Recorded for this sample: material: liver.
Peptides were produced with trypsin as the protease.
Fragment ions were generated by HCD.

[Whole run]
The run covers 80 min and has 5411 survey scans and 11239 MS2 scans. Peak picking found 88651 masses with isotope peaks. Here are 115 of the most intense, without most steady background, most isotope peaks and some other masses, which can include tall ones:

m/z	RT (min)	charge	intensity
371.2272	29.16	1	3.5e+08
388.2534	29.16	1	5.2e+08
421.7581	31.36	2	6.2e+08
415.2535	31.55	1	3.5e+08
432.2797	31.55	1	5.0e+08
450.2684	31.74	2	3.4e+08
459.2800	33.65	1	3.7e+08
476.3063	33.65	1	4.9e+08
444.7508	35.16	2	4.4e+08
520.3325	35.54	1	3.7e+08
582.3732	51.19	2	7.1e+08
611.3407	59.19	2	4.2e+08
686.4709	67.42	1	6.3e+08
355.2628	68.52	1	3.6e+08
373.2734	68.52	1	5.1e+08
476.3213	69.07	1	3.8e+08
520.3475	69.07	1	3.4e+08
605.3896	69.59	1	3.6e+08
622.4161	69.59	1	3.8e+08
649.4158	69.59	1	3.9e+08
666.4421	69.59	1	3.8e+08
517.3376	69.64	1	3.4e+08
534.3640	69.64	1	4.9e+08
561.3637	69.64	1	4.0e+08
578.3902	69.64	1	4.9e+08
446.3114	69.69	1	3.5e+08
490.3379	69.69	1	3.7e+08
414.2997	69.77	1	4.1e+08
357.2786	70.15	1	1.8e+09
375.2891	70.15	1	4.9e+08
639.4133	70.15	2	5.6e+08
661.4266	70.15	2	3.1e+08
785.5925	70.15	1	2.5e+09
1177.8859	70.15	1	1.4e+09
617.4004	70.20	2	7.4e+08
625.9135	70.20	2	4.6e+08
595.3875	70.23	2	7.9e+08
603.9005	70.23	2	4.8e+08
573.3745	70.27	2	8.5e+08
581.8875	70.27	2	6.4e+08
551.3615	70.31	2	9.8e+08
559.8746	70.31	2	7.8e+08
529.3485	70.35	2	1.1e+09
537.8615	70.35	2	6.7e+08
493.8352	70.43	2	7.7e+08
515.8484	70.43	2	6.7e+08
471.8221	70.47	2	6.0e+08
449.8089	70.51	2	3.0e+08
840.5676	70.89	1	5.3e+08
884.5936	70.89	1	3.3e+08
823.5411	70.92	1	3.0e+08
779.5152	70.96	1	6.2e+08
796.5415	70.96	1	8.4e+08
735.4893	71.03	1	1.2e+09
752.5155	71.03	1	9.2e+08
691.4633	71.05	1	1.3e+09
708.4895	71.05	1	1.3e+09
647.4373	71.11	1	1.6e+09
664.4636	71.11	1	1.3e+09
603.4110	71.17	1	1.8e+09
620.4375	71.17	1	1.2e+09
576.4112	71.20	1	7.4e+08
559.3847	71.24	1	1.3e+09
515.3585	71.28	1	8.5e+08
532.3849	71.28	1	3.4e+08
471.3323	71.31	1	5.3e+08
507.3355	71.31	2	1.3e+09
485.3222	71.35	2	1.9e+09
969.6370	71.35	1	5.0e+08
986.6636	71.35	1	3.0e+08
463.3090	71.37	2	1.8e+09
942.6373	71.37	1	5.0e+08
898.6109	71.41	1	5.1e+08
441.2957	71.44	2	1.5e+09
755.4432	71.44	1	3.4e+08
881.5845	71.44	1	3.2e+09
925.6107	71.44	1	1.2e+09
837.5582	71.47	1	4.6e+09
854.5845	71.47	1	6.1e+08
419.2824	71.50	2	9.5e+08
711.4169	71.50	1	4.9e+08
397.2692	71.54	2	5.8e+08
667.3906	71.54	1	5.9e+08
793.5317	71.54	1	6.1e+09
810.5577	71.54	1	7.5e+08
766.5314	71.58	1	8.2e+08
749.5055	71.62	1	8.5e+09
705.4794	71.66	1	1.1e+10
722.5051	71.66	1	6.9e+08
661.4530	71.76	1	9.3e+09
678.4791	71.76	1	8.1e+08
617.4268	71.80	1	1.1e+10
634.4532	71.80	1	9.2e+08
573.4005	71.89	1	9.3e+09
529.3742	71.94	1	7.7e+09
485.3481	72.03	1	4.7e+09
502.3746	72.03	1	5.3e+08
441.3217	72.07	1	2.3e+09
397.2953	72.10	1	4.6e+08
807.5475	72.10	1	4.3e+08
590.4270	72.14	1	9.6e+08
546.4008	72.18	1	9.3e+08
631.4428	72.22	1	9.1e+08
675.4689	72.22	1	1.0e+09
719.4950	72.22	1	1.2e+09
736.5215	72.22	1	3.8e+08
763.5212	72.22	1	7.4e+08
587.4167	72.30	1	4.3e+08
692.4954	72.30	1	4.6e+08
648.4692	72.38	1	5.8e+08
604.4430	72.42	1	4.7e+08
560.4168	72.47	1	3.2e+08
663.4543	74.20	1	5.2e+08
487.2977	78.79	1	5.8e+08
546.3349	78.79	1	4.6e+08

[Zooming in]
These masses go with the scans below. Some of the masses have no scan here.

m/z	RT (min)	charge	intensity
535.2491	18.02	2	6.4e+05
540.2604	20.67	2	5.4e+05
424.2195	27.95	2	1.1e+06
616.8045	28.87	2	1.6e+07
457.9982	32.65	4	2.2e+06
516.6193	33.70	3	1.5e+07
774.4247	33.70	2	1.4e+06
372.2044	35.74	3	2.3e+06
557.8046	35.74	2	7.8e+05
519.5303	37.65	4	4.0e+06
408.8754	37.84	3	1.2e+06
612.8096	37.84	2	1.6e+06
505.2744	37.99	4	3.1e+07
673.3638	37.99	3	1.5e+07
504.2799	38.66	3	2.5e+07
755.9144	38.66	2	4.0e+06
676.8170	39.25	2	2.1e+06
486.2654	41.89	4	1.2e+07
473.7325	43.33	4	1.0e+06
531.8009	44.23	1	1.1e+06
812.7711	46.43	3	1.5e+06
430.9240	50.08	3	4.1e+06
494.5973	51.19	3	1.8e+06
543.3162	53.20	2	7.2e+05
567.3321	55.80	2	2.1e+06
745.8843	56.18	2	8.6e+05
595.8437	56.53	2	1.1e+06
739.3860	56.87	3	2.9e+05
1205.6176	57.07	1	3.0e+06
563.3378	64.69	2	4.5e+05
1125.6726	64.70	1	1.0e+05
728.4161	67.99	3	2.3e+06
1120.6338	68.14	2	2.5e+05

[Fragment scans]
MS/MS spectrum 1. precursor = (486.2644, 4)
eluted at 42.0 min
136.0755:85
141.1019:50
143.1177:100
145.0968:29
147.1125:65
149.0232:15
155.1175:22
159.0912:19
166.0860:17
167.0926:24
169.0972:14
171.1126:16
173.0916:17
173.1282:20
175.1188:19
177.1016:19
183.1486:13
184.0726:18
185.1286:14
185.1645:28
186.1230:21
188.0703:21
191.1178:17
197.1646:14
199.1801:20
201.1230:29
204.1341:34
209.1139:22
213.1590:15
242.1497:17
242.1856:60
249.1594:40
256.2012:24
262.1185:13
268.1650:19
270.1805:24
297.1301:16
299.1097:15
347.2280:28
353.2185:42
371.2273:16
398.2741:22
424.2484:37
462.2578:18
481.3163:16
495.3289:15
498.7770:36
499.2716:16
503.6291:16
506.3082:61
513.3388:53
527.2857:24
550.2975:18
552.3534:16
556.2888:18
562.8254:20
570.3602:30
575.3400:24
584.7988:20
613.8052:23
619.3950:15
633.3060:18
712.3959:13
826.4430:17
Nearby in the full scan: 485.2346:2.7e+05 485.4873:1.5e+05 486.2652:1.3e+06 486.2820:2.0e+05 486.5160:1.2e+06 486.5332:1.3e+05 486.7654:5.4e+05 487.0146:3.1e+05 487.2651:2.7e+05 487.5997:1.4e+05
Peptide: none found

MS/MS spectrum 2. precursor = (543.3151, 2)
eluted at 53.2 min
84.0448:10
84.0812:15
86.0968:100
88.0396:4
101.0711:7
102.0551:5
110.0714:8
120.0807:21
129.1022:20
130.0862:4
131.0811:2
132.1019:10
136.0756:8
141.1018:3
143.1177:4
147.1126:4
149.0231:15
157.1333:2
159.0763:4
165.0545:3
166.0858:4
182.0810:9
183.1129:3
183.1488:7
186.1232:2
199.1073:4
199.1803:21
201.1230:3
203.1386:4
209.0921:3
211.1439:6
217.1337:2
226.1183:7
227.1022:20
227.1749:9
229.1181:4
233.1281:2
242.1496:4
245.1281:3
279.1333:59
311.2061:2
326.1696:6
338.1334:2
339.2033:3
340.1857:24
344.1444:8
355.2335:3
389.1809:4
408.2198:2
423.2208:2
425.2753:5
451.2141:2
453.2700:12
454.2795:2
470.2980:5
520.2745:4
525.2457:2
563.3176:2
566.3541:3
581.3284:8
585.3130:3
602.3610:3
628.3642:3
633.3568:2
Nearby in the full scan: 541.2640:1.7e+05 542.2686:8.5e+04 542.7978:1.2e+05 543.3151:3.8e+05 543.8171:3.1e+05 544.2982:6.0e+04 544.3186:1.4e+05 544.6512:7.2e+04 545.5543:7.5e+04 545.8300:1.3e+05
Peptide: LLPELLQPY
Estimated probability: 98%
Assignments: 84.0448 -> immonium E-H2O | 86.0968 -> immonium L/I | 101.0711 -> immonium Q | 102.0551 -> immonium E | 136.0756 -> immonium Y | 182.0810 -> y1+ | 183.1488 -> internal LP-CO | 199.1073 -> internal PE-CO | 199.1803 -> a2+ | 209.0921 -> internal PE-H2O | 211.1439 -> internal LP | 226.1183 -> internal QP | 227.1022 -> internal PE | 227.1749 -> b2+ | 242.1496 -> internal LQ | 279.1333 -> y2+ | 339.2033 -> internal LQP | 340.1857 -> internal LPE | 355.2335 -> internal LLQ | 389.1809 -> y3-H2O+ | 425.2753 -> a4+ | 453.2700 -> b4+ | 520.2745 -> y4+ | 566.3541 -> b5+ | 581.3284 -> internal PELLQ | 633.3568 -> y5+

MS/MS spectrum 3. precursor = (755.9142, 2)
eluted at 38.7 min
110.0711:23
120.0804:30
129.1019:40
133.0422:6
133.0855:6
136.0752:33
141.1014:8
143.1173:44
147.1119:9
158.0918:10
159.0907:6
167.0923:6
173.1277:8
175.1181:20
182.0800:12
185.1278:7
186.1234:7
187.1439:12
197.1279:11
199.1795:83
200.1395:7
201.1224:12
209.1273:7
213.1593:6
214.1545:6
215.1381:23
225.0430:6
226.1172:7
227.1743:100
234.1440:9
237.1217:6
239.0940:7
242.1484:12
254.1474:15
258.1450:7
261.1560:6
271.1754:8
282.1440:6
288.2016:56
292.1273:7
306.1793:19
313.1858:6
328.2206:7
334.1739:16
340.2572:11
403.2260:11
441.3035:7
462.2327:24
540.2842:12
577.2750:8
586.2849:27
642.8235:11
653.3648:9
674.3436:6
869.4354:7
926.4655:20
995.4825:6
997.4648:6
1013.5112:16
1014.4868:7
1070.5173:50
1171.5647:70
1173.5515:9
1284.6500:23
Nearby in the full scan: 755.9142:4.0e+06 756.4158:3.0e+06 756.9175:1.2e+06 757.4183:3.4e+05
Peptide: LLITGSGSELHDLR
Estimated probability: 99%
Assignments: 110.0711 -> immonium H | 158.0918 -> y1-NH3+ | 175.1181 -> y1+ | 187.1439 -> internal IT-CO | 197.1279 -> internal IT-H2O | 199.1795 -> a2+ | 215.1381 -> internal IT | 227.1743 -> b2+ | 271.1754 -> y2-NH3+ | 288.2016 -> y2+ | 328.2206 -> internal LIT | 340.2572 -> b3+ | 403.2260 -> y3+ | 441.3035 -> b4+ | 540.2842 -> y4+ | 577.2750 -> y11-H2O++ | 586.2849 -> y11++ | 642.8235 -> y12++ | 653.3648 -> y5+ | 869.4354 -> y7+ | 926.4655 -> y8+ | 995.4825 -> y9-H2O+ | 1070.5173 -> y10+ | 1171.5647 -> y11+ | 1284.6500 -> y12+

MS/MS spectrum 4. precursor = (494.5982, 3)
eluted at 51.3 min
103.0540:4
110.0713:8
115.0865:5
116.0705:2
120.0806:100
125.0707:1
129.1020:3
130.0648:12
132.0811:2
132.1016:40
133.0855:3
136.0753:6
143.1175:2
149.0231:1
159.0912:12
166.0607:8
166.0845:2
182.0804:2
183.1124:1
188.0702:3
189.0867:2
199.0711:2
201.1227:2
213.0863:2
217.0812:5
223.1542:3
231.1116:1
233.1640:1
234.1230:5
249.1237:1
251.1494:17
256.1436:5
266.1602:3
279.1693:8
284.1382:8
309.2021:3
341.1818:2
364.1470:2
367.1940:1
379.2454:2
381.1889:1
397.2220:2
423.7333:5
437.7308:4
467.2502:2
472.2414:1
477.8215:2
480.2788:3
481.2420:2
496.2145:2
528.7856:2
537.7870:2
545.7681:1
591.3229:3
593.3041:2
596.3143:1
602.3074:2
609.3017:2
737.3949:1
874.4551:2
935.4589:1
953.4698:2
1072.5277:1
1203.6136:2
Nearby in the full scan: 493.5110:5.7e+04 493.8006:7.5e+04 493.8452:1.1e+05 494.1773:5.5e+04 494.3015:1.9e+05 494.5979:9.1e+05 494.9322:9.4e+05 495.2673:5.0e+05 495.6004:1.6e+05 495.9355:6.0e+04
Peptide: IHKPDPWLSEFL
Estimated probability: 99%
Assignments: 110.0713 -> immonium H | 120.0806 -> immonium F | 132.1016 -> y1+ | 159.0912 -> immonium W | 183.1124 -> internal LS-H2O | 189.0867 -> internal SE-CO | 199.0711 -> internal SE-H2O | 201.1227 -> internal LS | 213.0863 -> internal PD | 217.0812 -> internal SE | 223.1542 -> a2+ | 251.1494 -> b2+ | 256.1436 -> internal PW-CO | 266.1602 -> internal HK | 279.1693 -> y2+ | 284.1382 -> internal PW | 341.1818 -> internal KPD | 364.1470 -> internal SEF | 379.2454 -> b3+ | 397.2220 -> internal PWL | 437.7308 -> b7++ | 496.2145 -> internal PDPW | 528.7856 -> b9-H2O++ | 537.7870 -> b9++ | 591.3229 -> b5+ | 593.3041 -> b10-H2O++ | 602.3074 -> b10++ | 609.3017 -> internal PDPWL | 874.4551 -> b7+ | 1203.6136 -> b10+

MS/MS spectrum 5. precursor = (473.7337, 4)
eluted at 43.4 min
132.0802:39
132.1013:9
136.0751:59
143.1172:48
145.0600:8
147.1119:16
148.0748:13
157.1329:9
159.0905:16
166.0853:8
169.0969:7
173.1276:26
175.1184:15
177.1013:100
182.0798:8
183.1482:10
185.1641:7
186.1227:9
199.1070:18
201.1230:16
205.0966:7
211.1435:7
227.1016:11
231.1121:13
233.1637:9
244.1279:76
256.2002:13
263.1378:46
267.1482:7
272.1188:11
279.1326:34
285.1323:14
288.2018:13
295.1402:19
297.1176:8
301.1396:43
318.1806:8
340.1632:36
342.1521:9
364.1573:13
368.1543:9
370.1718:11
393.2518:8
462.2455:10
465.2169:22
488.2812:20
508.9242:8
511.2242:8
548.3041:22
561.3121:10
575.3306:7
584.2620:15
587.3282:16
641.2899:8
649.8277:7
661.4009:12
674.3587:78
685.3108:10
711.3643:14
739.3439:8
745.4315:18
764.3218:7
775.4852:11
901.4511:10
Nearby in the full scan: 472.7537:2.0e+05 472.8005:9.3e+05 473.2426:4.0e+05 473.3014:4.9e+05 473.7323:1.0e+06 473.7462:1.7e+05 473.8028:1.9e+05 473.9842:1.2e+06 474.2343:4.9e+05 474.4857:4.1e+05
Peptide: (cam)-FYPEHFLDAQGHFVK
Estimated probability: 40%
Assignments: 136.0751 -> immonium Y | 147.1119 -> y1+ | 177.1013 -> a1+ | 205.0966 -> b1+ | 340.1632 -> a2+ | 342.1521 -> internal GHF | 368.1543 -> b2+ | 393.2518 -> y3+ | 465.2169 -> b3+ | 508.9242 -> y13+++ | 587.3282 -> y5+ | 649.8277 -> y11++ | 739.3439 -> internal PEHFLD | 901.4511 -> y8+

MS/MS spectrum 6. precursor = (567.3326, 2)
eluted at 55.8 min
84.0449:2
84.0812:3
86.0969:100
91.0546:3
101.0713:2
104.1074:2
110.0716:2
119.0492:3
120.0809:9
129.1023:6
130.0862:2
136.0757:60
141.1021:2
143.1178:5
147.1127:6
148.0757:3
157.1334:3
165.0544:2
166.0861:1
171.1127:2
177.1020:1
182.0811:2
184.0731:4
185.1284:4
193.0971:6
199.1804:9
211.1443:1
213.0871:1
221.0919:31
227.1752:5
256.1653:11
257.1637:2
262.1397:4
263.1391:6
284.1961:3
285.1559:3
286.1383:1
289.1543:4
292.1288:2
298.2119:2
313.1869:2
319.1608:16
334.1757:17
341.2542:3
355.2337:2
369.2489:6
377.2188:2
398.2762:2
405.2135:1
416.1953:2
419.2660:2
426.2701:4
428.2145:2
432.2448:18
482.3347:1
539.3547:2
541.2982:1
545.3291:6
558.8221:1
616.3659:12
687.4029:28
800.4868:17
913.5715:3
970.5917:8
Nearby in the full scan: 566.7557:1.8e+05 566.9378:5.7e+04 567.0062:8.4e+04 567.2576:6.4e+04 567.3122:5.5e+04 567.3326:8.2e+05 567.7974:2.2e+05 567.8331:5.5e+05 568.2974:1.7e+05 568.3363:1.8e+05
Peptide: YGLLAAILGDK
Estimated probability: 99%
Assignments: 84.0812 -> immonium K-NH3 | 86.0969 -> immonium L/I | 129.1023 -> y1-H2O+ | 130.0862 -> y1-NH3+ | 136.0757 -> immonium Y | 143.1178 -> internal GL-CO | 147.1127 -> y1+ | 157.1334 -> internal LA-CO | 171.1127 -> internal GL | 185.1284 -> internal LA | 193.0971 -> a2+ | 199.1804 -> internal LL-CO | 221.0919 -> b2+ | 227.1752 -> internal LL | 256.1653 -> internal LAA | 262.1397 -> y2+ | 284.1961 -> internal GLL | 286.1383 -> internal LGD | 298.2119 -> internal LLA | 319.1608 -> y3+ | 334.1757 -> b3+ | 355.2337 -> internal GLLA | 369.2489 -> internal LLAA | 432.2448 -> y4+ | 545.3291 -> y5+ | 558.8221 -> precursor-NH3++ | 616.3659 -> y6+ | 687.4029 -> y7+ | 800.4868 -> y8+ | 913.5715 -> y9+ | 970.5917 -> y10+

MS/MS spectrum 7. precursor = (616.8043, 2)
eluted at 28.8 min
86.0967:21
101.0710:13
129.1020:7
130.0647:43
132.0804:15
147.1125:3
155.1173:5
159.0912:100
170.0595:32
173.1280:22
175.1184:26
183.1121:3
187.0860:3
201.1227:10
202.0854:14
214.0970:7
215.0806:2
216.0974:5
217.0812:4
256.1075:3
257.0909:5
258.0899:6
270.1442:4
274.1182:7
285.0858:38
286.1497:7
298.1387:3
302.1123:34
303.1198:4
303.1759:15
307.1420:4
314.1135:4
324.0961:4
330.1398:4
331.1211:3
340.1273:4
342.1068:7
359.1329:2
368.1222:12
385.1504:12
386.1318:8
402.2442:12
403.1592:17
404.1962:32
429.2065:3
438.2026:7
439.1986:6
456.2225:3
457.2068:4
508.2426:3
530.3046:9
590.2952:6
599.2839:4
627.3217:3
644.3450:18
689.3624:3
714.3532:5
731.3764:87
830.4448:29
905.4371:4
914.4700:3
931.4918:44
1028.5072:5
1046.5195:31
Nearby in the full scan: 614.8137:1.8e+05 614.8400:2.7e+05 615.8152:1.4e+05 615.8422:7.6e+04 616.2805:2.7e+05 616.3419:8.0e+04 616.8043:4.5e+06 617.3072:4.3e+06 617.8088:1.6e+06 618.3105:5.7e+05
Peptide: WDTVSNQVQR
Estimated probability: 99%
Assignments: 101.0710 -> immonium Q | 159.0912 -> immonium W | 173.1280 -> internal TV-CO | 175.1184 -> y1+ | 183.1121 -> internal TV-H2O | 201.1227 -> internal TV | 217.0812 -> internal DT | 274.1182 -> a2+ | 286.1497 -> y2-NH3+ | 302.1123 -> b2+ | 303.1759 -> y2+ | 330.1398 -> internal SNQ | 385.1504 -> b3-H2O+ | 402.2442 -> y3+ | 403.1592 -> b3+ | 429.2065 -> internal VSNQ | 530.3046 -> y4+ | 627.3217 -> y5-NH3+ | 644.3450 -> y5+ | 714.3532 -> y6-NH3+ | 731.3764 -> y6+ | 830.4448 -> y7+ | 914.4700 -> y8-NH3+ | 931.4918 -> y8+ | 1028.5072 -> y9-H2O+ | 1046.5195 -> y9+

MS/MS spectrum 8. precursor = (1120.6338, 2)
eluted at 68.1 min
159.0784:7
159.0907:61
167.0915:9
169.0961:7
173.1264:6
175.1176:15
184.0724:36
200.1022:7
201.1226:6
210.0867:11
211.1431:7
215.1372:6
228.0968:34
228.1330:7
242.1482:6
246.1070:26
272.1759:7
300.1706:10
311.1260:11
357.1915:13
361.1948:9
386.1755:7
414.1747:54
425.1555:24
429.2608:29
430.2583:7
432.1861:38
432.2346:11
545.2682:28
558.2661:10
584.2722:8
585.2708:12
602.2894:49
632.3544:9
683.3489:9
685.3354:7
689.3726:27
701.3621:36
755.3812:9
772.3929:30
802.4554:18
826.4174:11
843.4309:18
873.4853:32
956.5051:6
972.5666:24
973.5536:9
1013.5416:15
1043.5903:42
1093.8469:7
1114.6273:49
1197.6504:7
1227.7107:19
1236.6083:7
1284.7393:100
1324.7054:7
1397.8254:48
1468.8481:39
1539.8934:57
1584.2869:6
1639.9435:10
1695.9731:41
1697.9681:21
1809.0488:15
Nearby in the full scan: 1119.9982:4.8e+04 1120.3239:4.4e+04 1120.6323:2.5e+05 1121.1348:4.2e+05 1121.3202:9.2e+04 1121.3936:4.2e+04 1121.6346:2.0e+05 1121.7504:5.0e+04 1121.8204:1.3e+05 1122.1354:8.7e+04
Peptide: (cam)-STWLGVAALGLAAVALGTVAWR
Estimated probability: 70%
Assignments: 159.0907 -> immonium W | 173.1264 -> internal TV-CO | 175.1176 -> y1+ | 201.1226 -> internal TV | 228.0968 -> b2-H2O+ | 228.1330 -> internal GVA | 242.1482 -> internal VAA | 246.1070 -> b2+ | 272.1759 -> internal WL-CO | 300.1706 -> internal WL | 357.1915 -> internal WLG | 361.1948 -> y2+ | 414.1747 -> b3-H2O+ | 432.1861 -> b3+ | 432.2346 -> y3+ | 545.2682 -> b4+ | 584.2722 -> b5-H2O+ | 602.2894 -> b5+ | 632.3544 -> y5+ | 683.3489 -> b6-H2O+ | 689.3726 -> y6+ | 701.3621 -> b6+ | 772.3929 -> b7+ | 802.4554 -> y7+ | 843.4309 -> b8+ | 873.4853 -> y8+ | 956.5051 -> b9+ | 972.5666 -> y9+ | 1013.5416 -> b10+ | 1043.5903 -> y10+ | 1114.6273 -> y11+ | 1197.6504 -> b12+ | 1227.7107 -> y12+ | 1284.7393 -> y13+ | 1397.8254 -> y14+ | 1468.8481 -> y15+ | 1539.8934 -> y16+ | 1695.9731 -> y18+ | 1809.0488 -> b19+

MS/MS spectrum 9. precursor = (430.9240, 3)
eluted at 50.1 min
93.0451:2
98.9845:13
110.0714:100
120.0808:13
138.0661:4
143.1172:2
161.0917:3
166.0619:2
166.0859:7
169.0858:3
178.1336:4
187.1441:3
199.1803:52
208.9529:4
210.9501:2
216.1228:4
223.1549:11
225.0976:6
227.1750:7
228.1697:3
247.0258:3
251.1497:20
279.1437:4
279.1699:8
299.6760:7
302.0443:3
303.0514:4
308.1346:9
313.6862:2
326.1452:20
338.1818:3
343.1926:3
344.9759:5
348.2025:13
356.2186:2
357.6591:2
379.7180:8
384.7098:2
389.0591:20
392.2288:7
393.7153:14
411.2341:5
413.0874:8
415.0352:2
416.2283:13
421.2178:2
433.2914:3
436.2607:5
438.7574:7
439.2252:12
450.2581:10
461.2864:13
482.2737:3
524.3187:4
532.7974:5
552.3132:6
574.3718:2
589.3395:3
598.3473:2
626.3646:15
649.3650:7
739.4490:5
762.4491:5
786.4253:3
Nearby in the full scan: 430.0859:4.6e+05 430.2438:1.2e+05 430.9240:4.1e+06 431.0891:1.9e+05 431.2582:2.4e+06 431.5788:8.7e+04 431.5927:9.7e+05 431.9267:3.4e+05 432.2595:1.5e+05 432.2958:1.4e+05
Peptide: LITSHLPIHLF
Estimated probability: 99%
Assignments: 110.0714 -> immonium H | 120.0808 -> immonium F | 166.0859 -> y1+ | 199.1803 -> a2+ | 223.1549 -> internal HL-CO | 225.0976 -> internal SH | 227.1750 -> b2+ | 251.1497 -> internal HL | 279.1699 -> y2+ | 308.1346 -> internal TSH-H2O | 313.6862 -> y5++ | 326.1452 -> internal TSH | 338.1818 -> internal SHL | 348.2025 -> internal HLP | 416.2283 -> y3+ | 438.7574 -> y7++ | 461.2864 -> internal HLPI | 482.2737 -> y8++ | 524.3187 -> a5+ | 532.7974 -> y9++ | 552.3132 -> b5+ | 589.3395 -> y10++ | 626.3646 -> y5+ | 739.4490 -> y6+ | 762.4491 -> b7+

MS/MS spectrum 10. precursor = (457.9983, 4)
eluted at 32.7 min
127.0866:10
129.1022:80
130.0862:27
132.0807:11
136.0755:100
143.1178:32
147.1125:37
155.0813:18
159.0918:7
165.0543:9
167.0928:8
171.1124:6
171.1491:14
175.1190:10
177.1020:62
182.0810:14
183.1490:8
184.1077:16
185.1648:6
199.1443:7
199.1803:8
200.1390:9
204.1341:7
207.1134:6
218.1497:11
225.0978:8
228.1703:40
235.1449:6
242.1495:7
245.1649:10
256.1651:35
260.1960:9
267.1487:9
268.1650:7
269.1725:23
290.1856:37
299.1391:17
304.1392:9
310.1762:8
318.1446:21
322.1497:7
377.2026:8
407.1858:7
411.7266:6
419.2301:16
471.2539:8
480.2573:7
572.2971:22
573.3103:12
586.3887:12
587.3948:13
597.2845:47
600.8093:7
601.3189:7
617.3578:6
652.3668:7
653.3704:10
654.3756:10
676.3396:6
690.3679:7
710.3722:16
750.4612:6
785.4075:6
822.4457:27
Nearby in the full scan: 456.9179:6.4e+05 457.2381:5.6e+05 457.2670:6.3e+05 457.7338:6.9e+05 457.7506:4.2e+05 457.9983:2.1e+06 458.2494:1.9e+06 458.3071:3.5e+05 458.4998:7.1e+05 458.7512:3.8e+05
Peptide: (cam)-VVYPGLPSHPQHELAK
Estimated probability: 70%
Assignments: 127.0866 -> internal PG-CO | 129.1022 -> a1+ | 130.0862 -> y1-NH3+ | 136.0755 -> immonium Y | 143.1178 -> internal GL-CO | 147.1125 -> y1+ | 155.0813 -> internal PG | 171.1124 -> internal GL | 200.1390 -> y2-H2O+ | 218.1497 -> y2+ | 225.0978 -> internal SH | 228.1703 -> a2+ | 256.1651 -> b2+ | 268.1650 -> internal PGL | 304.1392 -> internal PSH-H2O | 318.1446 -> internal YPG | 322.1497 -> internal PSH | 411.7266 -> y7++ | 419.2301 -> b3+ | 471.2539 -> y8-H2O++ | 480.2573 -> y8++ | 572.2971 -> y10++ | 676.3396 -> internal PQHELA | 822.4457 -> y7+

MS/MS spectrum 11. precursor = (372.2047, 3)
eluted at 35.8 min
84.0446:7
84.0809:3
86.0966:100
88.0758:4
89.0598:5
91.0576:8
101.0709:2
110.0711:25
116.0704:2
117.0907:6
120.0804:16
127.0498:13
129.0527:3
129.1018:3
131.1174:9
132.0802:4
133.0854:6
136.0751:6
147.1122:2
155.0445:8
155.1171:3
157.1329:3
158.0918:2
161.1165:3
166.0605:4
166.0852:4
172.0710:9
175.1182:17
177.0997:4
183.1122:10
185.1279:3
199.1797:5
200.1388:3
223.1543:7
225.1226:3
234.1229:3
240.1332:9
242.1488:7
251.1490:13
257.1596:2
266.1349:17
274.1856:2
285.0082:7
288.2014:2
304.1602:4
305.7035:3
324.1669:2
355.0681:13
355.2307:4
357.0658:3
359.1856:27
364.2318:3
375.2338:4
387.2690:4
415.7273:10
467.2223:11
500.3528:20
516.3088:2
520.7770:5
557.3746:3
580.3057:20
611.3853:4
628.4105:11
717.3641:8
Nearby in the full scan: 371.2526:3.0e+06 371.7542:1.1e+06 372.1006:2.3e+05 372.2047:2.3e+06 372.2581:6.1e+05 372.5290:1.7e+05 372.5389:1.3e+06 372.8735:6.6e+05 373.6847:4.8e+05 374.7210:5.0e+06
Peptide: GNILHLYER
Estimated probability: 99%
Assignments: 84.0446 -> immonium E-H2O | 86.0966 -> immonium L/I | 110.0711 -> immonium H | 136.0751 -> immonium Y | 155.0445 -> b2-NH3+ | 158.0918 -> y1-NH3+ | 172.0710 -> b2+ | 175.1182 -> y1+ | 223.1543 -> internal LH-CO | 251.1490 -> internal LH | 257.1596 -> a3+ | 304.1602 -> y2+ | 359.1856 -> y5++ | 364.2318 -> internal ILH | 415.7273 -> y6++ | 467.2223 -> y3+ | 520.7770 -> y8-NH3++ | 580.3057 -> y4+ | 717.3641 -> y5+

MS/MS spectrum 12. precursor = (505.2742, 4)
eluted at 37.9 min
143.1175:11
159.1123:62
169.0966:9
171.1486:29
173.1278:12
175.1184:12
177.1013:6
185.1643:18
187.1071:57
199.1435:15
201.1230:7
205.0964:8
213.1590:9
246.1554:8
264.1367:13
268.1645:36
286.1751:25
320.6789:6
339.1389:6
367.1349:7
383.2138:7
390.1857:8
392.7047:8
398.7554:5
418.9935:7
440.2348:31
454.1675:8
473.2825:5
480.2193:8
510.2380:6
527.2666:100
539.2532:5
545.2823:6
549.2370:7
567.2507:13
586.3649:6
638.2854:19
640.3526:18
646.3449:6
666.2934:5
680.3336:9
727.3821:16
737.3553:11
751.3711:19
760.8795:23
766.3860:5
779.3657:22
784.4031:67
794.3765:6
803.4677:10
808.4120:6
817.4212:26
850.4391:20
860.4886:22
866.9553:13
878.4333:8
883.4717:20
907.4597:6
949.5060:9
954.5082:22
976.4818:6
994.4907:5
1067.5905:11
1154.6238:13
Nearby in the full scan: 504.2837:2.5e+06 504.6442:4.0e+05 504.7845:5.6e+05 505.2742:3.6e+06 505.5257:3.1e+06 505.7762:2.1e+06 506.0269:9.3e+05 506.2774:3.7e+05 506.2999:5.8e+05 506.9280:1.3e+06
Peptide: VSVVLGGDHSLAVGSISGHAR
Estimated probability: 99%
Assignments: 159.1123 -> a2+ | 169.0966 -> b2-H2O+ | 171.1486 -> internal VV-CO | 173.1278 -> internal SL-CO | 175.1184 -> y1+ | 185.1643 -> internal VL-CO | 187.1071 -> b2+ | 199.1435 -> internal VV | 201.1230 -> internal SL | 213.1590 -> internal VL | 246.1554 -> y2+ | 264.1367 -> y5++ | 268.1645 -> b3-H2O+ | 286.1751 -> b3+ | 320.6789 -> y6++ | 367.1349 -> internal GGDH | 383.2138 -> y3+ | 392.7047 -> y8++ | 440.2348 -> y4+ | 510.2380 -> y5-NH3+ | 527.2666 -> y5+ | 545.2823 -> y17+++ | 640.3526 -> y6+ | 727.3821 -> y7+ | 760.8795 -> y16++ | 766.3860 -> y8-H2O+ | 784.4031 -> y8+ | 808.4120 -> y17-H2O++ | 817.4212 -> y17++ | 866.9553 -> y18++ | 883.4717 -> y9+ | 954.5082 -> y10+ | 1067.5905 -> y11+ | 1154.6238 -> y12+

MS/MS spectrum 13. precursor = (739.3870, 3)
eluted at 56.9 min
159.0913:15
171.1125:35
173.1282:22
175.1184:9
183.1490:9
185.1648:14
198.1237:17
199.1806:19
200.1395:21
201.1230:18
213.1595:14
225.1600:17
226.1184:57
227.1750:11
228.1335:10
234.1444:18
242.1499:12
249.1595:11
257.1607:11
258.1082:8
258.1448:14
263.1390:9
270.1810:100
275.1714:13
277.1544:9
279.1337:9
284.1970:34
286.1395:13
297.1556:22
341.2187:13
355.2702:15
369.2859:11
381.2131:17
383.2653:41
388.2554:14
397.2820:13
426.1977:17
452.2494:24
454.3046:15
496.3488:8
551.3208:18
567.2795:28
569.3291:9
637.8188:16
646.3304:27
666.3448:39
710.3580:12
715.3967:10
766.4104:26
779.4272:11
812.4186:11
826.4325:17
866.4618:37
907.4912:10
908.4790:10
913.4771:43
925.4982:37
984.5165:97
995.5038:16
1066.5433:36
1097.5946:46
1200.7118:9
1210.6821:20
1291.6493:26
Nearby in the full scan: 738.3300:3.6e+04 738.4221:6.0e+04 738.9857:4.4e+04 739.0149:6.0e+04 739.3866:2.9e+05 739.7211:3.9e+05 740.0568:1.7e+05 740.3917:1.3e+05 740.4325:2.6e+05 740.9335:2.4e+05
Peptide: LGLLGDEQVPQAESIVDAFSK
Estimated probability: 99%
Assignments: 171.1125 -> b2+ | 234.1444 -> y2+ | 284.1970 -> b3+ | 286.1395 -> internal LGD | 297.1556 -> internal PQA | 341.2187 -> internal GLLG | 369.2859 -> a4+ | 381.2131 -> y3+ | 397.2820 -> b4+ | 426.1977 -> internal PQAE | 452.2494 -> y4+ | 454.3046 -> b5+ | 551.3208 -> b6-H2O+ | 567.2795 -> y5+ | 569.3291 -> b6+ | 637.8188 -> y12-NH3++ | 646.3304 -> y12++ | 666.3448 -> y6+ | 779.4272 -> y7+ | 826.4325 -> b8+ | 866.4618 -> y8+ | 907.4912 -> b9-H2O+ | 908.4790 -> b9-NH3+ | 925.4982 -> b9+ | 995.5038 -> y9+ | 1066.5433 -> y10+ | 1291.6493 -> y12+

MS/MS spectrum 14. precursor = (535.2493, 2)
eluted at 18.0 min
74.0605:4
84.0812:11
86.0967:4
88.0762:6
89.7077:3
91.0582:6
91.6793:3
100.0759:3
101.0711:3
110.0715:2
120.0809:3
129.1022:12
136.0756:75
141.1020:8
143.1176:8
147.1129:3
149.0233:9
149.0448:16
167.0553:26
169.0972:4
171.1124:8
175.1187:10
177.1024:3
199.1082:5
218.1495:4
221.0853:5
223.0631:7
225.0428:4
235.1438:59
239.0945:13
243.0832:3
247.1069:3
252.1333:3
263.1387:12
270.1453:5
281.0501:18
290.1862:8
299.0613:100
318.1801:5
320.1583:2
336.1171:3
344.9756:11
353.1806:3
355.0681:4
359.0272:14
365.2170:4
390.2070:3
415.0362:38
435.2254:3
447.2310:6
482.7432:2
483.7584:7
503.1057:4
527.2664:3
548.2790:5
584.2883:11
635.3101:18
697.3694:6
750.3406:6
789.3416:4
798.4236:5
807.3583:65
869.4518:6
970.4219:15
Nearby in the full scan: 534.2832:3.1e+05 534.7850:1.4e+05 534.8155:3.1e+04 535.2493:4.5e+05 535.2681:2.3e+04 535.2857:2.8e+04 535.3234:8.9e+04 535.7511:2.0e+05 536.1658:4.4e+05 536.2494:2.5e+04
Peptide: VYGDSTSGQR
Estimated probability: 99%
Assignments: 74.0605 -> immonium T | 101.0711 -> immonium Q | 136.0756 -> immonium Y | 175.1187 -> y1+ | 235.1438 -> a2+ | 263.1387 -> b2+ | 320.1583 -> b3+ | 336.1171 -> internal YGD | 447.2310 -> y4+ | 548.2790 -> y5+ | 635.3101 -> y6+ | 750.3406 -> y7+ | 789.3416 -> y8-H2O+ | 807.3583 -> y8+ | 970.4219 -> y9+

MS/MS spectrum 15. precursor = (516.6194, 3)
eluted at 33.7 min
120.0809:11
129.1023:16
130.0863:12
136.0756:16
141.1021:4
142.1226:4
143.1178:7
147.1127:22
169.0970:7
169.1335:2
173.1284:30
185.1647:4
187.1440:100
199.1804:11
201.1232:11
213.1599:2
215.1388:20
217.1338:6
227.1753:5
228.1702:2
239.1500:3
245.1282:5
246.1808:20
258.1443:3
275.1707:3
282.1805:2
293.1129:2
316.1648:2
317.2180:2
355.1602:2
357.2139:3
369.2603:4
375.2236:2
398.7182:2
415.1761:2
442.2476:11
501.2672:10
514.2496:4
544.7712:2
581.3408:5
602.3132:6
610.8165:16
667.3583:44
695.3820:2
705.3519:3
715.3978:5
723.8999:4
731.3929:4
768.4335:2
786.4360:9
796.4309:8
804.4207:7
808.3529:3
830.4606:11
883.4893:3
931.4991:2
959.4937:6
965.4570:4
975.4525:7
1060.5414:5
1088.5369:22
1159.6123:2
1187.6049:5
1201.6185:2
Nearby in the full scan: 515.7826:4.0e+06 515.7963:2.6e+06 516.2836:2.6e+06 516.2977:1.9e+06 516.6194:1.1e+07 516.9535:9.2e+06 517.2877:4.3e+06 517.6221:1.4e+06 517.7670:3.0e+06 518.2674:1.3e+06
Peptide: TLIVRPDNTYEVK
Estimated probability: 99%
Assignments: 129.1023 -> y1-H2O+ | 130.0863 -> y1-NH3+ | 136.0756 -> immonium Y | 147.1127 -> y1+ | 185.1647 -> internal IV-CO | 187.1440 -> a2+ | 199.1804 -> internal LI-CO | 213.1599 -> internal IV | 215.1388 -> b2+ | 227.1753 -> internal LI | 228.1702 -> y2-H2O+ | 246.1808 -> y2+ | 293.1129 -> internal YE | 357.2139 -> y3-H2O+ | 369.2603 -> internal IVR | 375.2236 -> y3+ | 610.8165 -> y10++ | 667.3583 -> y11++ | 723.8999 -> y12++ | 965.4570 -> y8+

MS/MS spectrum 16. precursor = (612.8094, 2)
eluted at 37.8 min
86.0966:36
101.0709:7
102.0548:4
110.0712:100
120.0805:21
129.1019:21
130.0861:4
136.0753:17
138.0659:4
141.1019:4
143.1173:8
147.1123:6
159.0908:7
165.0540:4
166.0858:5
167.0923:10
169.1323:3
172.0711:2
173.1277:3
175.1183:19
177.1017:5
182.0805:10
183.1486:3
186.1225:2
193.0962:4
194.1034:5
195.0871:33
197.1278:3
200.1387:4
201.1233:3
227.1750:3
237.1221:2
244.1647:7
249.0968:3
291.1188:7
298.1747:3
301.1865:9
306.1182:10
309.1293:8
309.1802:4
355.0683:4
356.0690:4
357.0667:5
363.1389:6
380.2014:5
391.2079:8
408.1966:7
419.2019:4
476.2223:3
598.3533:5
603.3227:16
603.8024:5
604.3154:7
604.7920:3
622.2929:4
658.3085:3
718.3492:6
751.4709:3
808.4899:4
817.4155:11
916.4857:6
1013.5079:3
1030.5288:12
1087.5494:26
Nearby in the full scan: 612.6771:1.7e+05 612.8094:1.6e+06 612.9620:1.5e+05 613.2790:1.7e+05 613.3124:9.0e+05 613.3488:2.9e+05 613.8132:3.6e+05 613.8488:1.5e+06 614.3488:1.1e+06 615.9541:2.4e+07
Peptide: HGNVVDLWER
Estimated probability: 99%
Assignments: 86.0966 -> immonium L/I | 102.0548 -> immonium E | 110.0712 -> immonium H | 159.0908 -> immonium W | 167.0923 -> a2+ | 172.0711 -> internal GN | 175.1183 -> y1+ | 195.0871 -> b2+ | 291.1188 -> b3-H2O+ | 309.1293 -> b3+ | 380.2014 -> a4+ | 408.1966 -> b4+ | 603.3227 -> y4+ | 603.8024 -> precursor-H2O++ | 622.2929 -> b6+ | 718.3492 -> y5+ | 817.4155 -> y6+ | 916.4857 -> y7+ | 1013.5079 -> y8-NH3+ | 1030.5288 -> y8+ | 1087.5494 -> y9+

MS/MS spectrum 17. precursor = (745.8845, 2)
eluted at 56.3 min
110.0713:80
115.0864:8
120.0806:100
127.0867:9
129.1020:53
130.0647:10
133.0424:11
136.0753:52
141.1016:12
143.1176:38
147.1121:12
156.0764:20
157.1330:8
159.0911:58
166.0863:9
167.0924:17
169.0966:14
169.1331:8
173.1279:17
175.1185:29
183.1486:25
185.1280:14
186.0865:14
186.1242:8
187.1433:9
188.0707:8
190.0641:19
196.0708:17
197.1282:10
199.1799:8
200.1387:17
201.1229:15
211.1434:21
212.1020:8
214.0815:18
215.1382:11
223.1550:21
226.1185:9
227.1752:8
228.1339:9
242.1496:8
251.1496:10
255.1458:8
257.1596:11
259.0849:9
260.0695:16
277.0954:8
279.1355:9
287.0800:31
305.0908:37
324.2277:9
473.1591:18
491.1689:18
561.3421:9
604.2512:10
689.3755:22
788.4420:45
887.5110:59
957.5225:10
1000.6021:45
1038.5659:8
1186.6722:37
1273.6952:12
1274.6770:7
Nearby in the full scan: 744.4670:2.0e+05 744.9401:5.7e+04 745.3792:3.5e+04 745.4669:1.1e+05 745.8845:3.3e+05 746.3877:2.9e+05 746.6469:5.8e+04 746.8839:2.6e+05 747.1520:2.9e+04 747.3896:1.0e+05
Peptide: (cam)-C(cam)SWLVVQC(cam)LLR
Estimated probability: 90%
Assignments: 133.0424 -> immonium C(cam) | 159.0911 -> immonium W | 175.1185 -> y1+ | 190.0641 -> a1+ | 277.0954 -> a2+ | 287.0800 -> b2-H2O+ | 305.0908 -> b2+ | 473.1591 -> b3-H2O+ | 491.1689 -> b3+ | 604.2512 -> b4+ | 689.3755 -> y5+ | 788.4420 -> y6+ | 887.5110 -> y7+ | 1000.6021 -> y8+ | 1186.6722 -> y9+ | 1273.6952 -> y10+

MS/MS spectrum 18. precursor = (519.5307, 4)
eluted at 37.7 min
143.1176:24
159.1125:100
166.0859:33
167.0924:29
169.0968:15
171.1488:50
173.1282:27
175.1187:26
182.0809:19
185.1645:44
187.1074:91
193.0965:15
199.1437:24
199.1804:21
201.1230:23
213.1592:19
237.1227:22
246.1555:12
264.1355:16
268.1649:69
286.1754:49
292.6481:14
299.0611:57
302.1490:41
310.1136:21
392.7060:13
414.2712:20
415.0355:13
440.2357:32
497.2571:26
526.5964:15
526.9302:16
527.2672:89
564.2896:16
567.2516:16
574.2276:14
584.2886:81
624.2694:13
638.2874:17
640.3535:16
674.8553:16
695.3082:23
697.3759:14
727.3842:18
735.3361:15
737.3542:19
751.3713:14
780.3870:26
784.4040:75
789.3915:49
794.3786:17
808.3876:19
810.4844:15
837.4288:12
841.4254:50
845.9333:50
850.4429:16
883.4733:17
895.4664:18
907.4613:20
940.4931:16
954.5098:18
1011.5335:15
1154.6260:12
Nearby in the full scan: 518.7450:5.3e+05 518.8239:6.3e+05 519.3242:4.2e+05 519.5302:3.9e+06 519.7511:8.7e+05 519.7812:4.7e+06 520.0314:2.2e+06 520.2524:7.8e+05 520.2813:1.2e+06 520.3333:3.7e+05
Peptide: VSVVLGGDH(cam)SLAVGSISGHAR
Estimated probability: 45%
Next best: VSVVLGGDHSLAVGSISGH(cam)AR (confidence 25%)
Assignments under the best match: 159.1125 -> a2+ | 169.0968 -> b2-H2O+ | 171.1488 -> internal VV-CO | 173.1282 -> internal SL-CO | 175.1187 -> y1+ | 185.1645 -> internal VL-CO | 187.1074 -> b2+ | 199.1437 -> internal VV | 201.1230 -> internal SL | 213.1592 -> internal VL | 246.1555 -> y2+ | 264.1355 -> y5++ | 268.1649 -> b3-H2O+ | 286.1754 -> b3+ | 310.1136 -> internal DH(cam) | 392.7060 -> y8++ | 440.2357 -> y4+ | 526.5964 -> y16+++ | 526.9302 -> y16+++ 13C | 527.2672 -> y5+ | 564.2896 -> y17+++ | 640.3535 -> y6+ | 780.3870 -> y16-H2O++ | 784.4040 -> y8+ | 789.3915 -> y16++ | 845.9333 -> y17++ | 883.4733 -> y9+ | 895.4664 -> y18++ | 954.5098 -> y10+ | 1154.6260 -> y12+

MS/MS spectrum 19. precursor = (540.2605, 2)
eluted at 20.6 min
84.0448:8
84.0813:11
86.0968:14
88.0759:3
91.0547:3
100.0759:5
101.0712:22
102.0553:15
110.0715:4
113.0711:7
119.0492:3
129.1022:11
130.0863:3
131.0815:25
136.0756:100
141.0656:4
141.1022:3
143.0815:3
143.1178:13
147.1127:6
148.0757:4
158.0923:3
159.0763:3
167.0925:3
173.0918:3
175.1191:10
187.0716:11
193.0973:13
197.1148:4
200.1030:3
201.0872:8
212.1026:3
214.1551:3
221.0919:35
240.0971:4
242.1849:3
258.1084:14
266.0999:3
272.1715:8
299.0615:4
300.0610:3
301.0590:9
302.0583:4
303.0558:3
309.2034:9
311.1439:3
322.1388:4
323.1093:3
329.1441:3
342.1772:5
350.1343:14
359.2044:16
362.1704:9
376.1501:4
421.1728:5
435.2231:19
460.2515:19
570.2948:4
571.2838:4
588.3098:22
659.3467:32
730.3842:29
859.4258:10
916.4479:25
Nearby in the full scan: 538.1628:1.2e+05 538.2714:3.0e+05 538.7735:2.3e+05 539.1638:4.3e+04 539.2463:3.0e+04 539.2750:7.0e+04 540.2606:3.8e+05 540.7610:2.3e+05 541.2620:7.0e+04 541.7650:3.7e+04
Peptide: YGEAAQTPSR
Estimated probability: 99%
Assignments: 84.0448 -> immonium E-H2O | 101.0712 -> immonium Q | 102.0553 -> immonium E | 136.0756 -> immonium Y | 143.0815 -> internal AA | 158.0923 -> y1-NH3+ | 159.0763 -> internal GE-CO | 173.0918 -> internal EA-CO | 175.1191 -> y1+ | 187.0716 -> internal GE | 193.0973 -> a2+ | 200.1030 -> internal AQ | 201.0872 -> internal EA | 221.0919 -> b2+ | 240.0971 -> internal GEA-H2O | 258.1084 -> internal GEA | 322.1388 -> a3+ | 329.1441 -> internal GEAA | 342.1772 -> y3-NH3+ | 350.1343 -> b3+ | 359.2044 -> y3+ | 421.1728 -> b4+ | 460.2515 -> y4+ | 570.2948 -> y5-H2O+ | 571.2838 -> y5-NH3+ | 588.3098 -> y5+ | 659.3467 -> y6+ | 730.3842 -> y7+ | 859.4258 -> y8+ | 916.4479 -> y9+

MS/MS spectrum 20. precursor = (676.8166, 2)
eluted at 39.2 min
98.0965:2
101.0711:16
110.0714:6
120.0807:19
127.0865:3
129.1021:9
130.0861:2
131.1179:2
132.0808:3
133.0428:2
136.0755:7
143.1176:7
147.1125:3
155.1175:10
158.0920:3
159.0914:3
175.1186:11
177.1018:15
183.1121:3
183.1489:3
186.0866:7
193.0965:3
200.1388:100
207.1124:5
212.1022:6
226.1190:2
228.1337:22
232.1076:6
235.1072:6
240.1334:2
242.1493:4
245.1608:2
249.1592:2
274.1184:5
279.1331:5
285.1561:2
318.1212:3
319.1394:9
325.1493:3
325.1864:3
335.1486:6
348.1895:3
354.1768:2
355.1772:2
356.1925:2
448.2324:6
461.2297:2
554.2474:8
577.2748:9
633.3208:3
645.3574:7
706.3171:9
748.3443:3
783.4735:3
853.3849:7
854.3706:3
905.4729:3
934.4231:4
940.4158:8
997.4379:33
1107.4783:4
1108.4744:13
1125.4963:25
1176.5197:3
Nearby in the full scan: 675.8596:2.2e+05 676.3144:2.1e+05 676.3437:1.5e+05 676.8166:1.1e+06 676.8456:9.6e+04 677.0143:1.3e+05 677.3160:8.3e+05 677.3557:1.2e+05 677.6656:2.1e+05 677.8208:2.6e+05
Peptide: (cam)-GLQGSFEELC(cam)R
Estimated probability: 65%
Assignments: 101.0711 -> immonium Q | 120.0807 -> immonium F | 133.0428 -> immonium C(cam) | 158.0920 -> y1-NH3+ | 175.1186 -> y1+ | 186.0866 -> internal QG | 200.1388 -> a2+ | 207.1124 -> internal SF-CO | 228.1337 -> b2+ | 235.1072 -> internal SF | 242.1493 -> internal LQ | 318.1212 -> y2-NH3+ | 335.1486 -> y2+ | 356.1925 -> b3+ | 448.2324 -> y3+ | 554.2474 -> y9-H2O++ | 577.2748 -> y4+ | 706.3171 -> y5+ | 853.3849 -> y6+ | 940.4158 -> y7+ | 997.4379 -> y8+ | 1107.4783 -> y9-H2O+ | 1108.4744 -> y9-NH3+ | 1125.4963 -> y9+

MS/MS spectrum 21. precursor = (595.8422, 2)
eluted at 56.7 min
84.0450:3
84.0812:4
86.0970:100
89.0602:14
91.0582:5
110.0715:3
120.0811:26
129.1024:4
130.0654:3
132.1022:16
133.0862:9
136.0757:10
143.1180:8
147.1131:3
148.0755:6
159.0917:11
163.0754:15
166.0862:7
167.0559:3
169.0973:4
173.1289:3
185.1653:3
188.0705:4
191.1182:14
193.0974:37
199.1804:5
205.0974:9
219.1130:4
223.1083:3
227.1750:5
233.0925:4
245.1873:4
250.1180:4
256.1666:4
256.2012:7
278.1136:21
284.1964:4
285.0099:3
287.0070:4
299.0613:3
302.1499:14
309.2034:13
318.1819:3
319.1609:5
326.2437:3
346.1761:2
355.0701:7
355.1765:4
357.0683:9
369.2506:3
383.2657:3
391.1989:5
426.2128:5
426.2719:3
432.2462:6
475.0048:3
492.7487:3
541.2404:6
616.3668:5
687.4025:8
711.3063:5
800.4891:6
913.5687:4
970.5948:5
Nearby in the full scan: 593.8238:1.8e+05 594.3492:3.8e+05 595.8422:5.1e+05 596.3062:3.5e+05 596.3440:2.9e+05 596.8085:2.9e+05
Relative to scan 6, the neutral mass is about 57.02 Da heavier. The peaks in common include scan 6's y1+, y3+, y4+, y6+, y7+, y8+, y9+ and y10+. Shifted by that mass: that scan's b2+ to 278.1136, b3+ to 391.1989.
Peptide: (cam)-YGLLAAILGDK
Estimated probability: 85%
Assignments: 84.0812 -> immonium K-NH3 | 86.0970 -> immonium L/I | 129.1024 -> y1-H2O+ | 136.0757 -> immonium Y | 147.1131 -> y1+ | 193.0974 -> a1+ | 199.1804 -> internal LL-CO | 227.1750 -> internal LL | 250.1180 -> a2+ | 256.1666 -> internal LAA | 278.1136 -> b2+ | 284.1964 -> internal GLL | 319.1609 -> y3+ | 369.2506 -> internal LLAA | 391.1989 -> b3+ | 432.2462 -> y4+ | 616.3668 -> y6+ | 687.4025 -> y7+ | 800.4891 -> y8+ | 913.5687 -> y9+ | 970.5948 -> y10+

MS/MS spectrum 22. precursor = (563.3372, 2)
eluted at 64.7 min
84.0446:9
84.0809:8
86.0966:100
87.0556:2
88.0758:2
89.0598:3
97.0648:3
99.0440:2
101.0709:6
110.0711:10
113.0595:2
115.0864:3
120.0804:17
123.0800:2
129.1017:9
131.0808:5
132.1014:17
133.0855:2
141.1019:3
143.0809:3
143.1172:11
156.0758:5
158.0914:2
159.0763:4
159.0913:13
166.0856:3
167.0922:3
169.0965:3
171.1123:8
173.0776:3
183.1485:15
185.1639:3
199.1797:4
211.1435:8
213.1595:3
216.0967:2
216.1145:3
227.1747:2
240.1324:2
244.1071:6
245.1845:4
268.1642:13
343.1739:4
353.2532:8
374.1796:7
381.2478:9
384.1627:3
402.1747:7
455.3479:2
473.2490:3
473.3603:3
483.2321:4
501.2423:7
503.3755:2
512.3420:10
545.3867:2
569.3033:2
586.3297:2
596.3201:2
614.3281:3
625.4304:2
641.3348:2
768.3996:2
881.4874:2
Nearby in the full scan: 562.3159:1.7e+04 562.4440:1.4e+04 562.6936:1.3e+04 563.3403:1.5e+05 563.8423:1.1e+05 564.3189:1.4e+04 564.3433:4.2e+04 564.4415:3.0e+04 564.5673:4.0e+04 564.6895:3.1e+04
Peptide: SAGWVIPIGLL
Estimated probability: 99%
Assignments: 86.0966 -> immonium L/I | 131.0808 -> a2+ | 132.1014 -> y1+ | 143.1172 -> internal IG-CO | 159.0763 -> b2+ | 159.0913 -> immonium W | 171.1123 -> internal IG | 183.1485 -> internal IP-CO | 185.1639 -> internal VI-CO | 211.1435 -> internal IP | 213.1595 -> internal VI | 216.0967 -> b3+ | 216.1145 -> internal GW-CO | 227.1747 -> y2-H2O+ | 244.1071 -> internal GW | 245.1845 -> y2+ | 268.1642 -> internal PIG | 343.1739 -> internal GWV | 374.1796 -> a4+ | 381.2478 -> internal IPIG | 384.1627 -> b4-H2O+ | 402.1747 -> b4+ | 473.2490 -> a5+ | 483.2321 -> b5-H2O+ | 501.2423 -> b5+ | 512.3420 -> y5+ | 586.3297 -> a6+ | 596.3201 -> b6-H2O+ | 614.3281 -> b6+ | 625.4304 -> y6+ | 881.4874 -> b9+

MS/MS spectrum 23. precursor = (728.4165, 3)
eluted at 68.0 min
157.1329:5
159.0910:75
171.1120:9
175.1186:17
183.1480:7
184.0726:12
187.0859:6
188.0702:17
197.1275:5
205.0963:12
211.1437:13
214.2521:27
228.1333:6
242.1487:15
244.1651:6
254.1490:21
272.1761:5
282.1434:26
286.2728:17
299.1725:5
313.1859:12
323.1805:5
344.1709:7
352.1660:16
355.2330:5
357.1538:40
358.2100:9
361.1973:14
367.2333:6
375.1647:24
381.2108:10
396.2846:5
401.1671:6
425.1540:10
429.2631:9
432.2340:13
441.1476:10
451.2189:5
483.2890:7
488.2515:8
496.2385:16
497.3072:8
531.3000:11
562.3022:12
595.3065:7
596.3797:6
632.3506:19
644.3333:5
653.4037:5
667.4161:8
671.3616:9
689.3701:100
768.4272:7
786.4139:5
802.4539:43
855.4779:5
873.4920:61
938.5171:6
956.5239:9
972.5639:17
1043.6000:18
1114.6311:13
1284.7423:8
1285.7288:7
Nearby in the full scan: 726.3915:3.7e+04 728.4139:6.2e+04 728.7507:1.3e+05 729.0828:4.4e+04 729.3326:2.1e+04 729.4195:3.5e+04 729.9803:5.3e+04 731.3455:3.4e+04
Peptide: STWLGVAALGLAAVALGTVAWR
Estimated probability: 99%
Assignments: 159.0910 -> immonium W | 171.1120 -> internal LG | 175.1186 -> y1+ | 228.1333 -> internal GVA | 242.1487 -> internal VAA | 299.1725 -> internal GVAA | 313.1859 -> internal AALG | 344.1709 -> y2-NH3+ | 355.2330 -> internal VAAL | 357.1538 -> b3-H2O+ | 361.1973 -> y2+ | 375.1647 -> b3+ | 432.2340 -> y3+ | 488.2515 -> b4+ | 531.3000 -> y4+ | 632.3506 -> y5+ | 644.3333 -> b6+ | 671.3616 -> y6-H2O+ | 689.3701 -> y6+ | 786.4139 -> b8+ | 802.4539 -> y7+ | 855.4779 -> y8-H2O+ | 873.4920 -> y8+ | 938.5171 -> b10-H2O+ | 956.5239 -> b10+ | 972.5639 -> y9+ | 1043.6000 -> y10+ | 1114.6311 -> y11+ | 1284.7423 -> y13+

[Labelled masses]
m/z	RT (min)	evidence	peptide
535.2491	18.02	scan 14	VYGDSTSGQR
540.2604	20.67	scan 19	YGEAAQTPSR
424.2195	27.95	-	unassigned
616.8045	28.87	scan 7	WDTVSNQVQR
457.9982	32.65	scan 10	(cam)-VVYPGLPSHPQHELAK (uncertain)
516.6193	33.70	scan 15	TLIVRPDNTYEVK
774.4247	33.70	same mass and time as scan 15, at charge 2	TLIVRPDNTYEVK
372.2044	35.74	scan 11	GNILHLYER
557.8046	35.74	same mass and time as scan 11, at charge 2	GNILHLYER
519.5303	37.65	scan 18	VSVVLGGDH(cam)SLAVGSISGHAR (only a guess)
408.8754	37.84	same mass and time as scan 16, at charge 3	HGNVVDLWER
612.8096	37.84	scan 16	HGNVVDLWER
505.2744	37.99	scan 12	VSVVLGGDHSLAVGSISGHAR
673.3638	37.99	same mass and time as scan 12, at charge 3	VSVVLGGDHSLAVGSISGHAR
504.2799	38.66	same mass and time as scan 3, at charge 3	LLITGSGSELHDLR
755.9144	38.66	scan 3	LLITGSGSELHDLR
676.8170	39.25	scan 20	(cam)-GLQGSFEELC(cam)R (uncertain)
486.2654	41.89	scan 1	unassigned
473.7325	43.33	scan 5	(cam)-FYPEHFLDAQGHFVK (only a guess)
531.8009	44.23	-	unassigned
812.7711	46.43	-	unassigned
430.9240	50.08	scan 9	LITSHLPIHLF
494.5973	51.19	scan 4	IHKPDPWLSEFL
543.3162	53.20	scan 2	LLPELLQPY
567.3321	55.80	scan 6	YGLLAAILGDK
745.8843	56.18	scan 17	(cam)-C(cam)SWLVVQC(cam)LLR
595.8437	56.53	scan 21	(cam)-YGLLAAILGDK
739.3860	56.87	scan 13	LGLLGDEQVPQAESIVDAFSK
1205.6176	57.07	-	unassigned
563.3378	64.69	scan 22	SAGWVIPIGLL
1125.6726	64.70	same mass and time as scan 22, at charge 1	SAGWVIPIGLL
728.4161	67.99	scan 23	STWLGVAALGLAAVALGTVAWR
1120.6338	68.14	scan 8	(cam)-STWLGVAALGLAAVALGTVAWR (uncertain)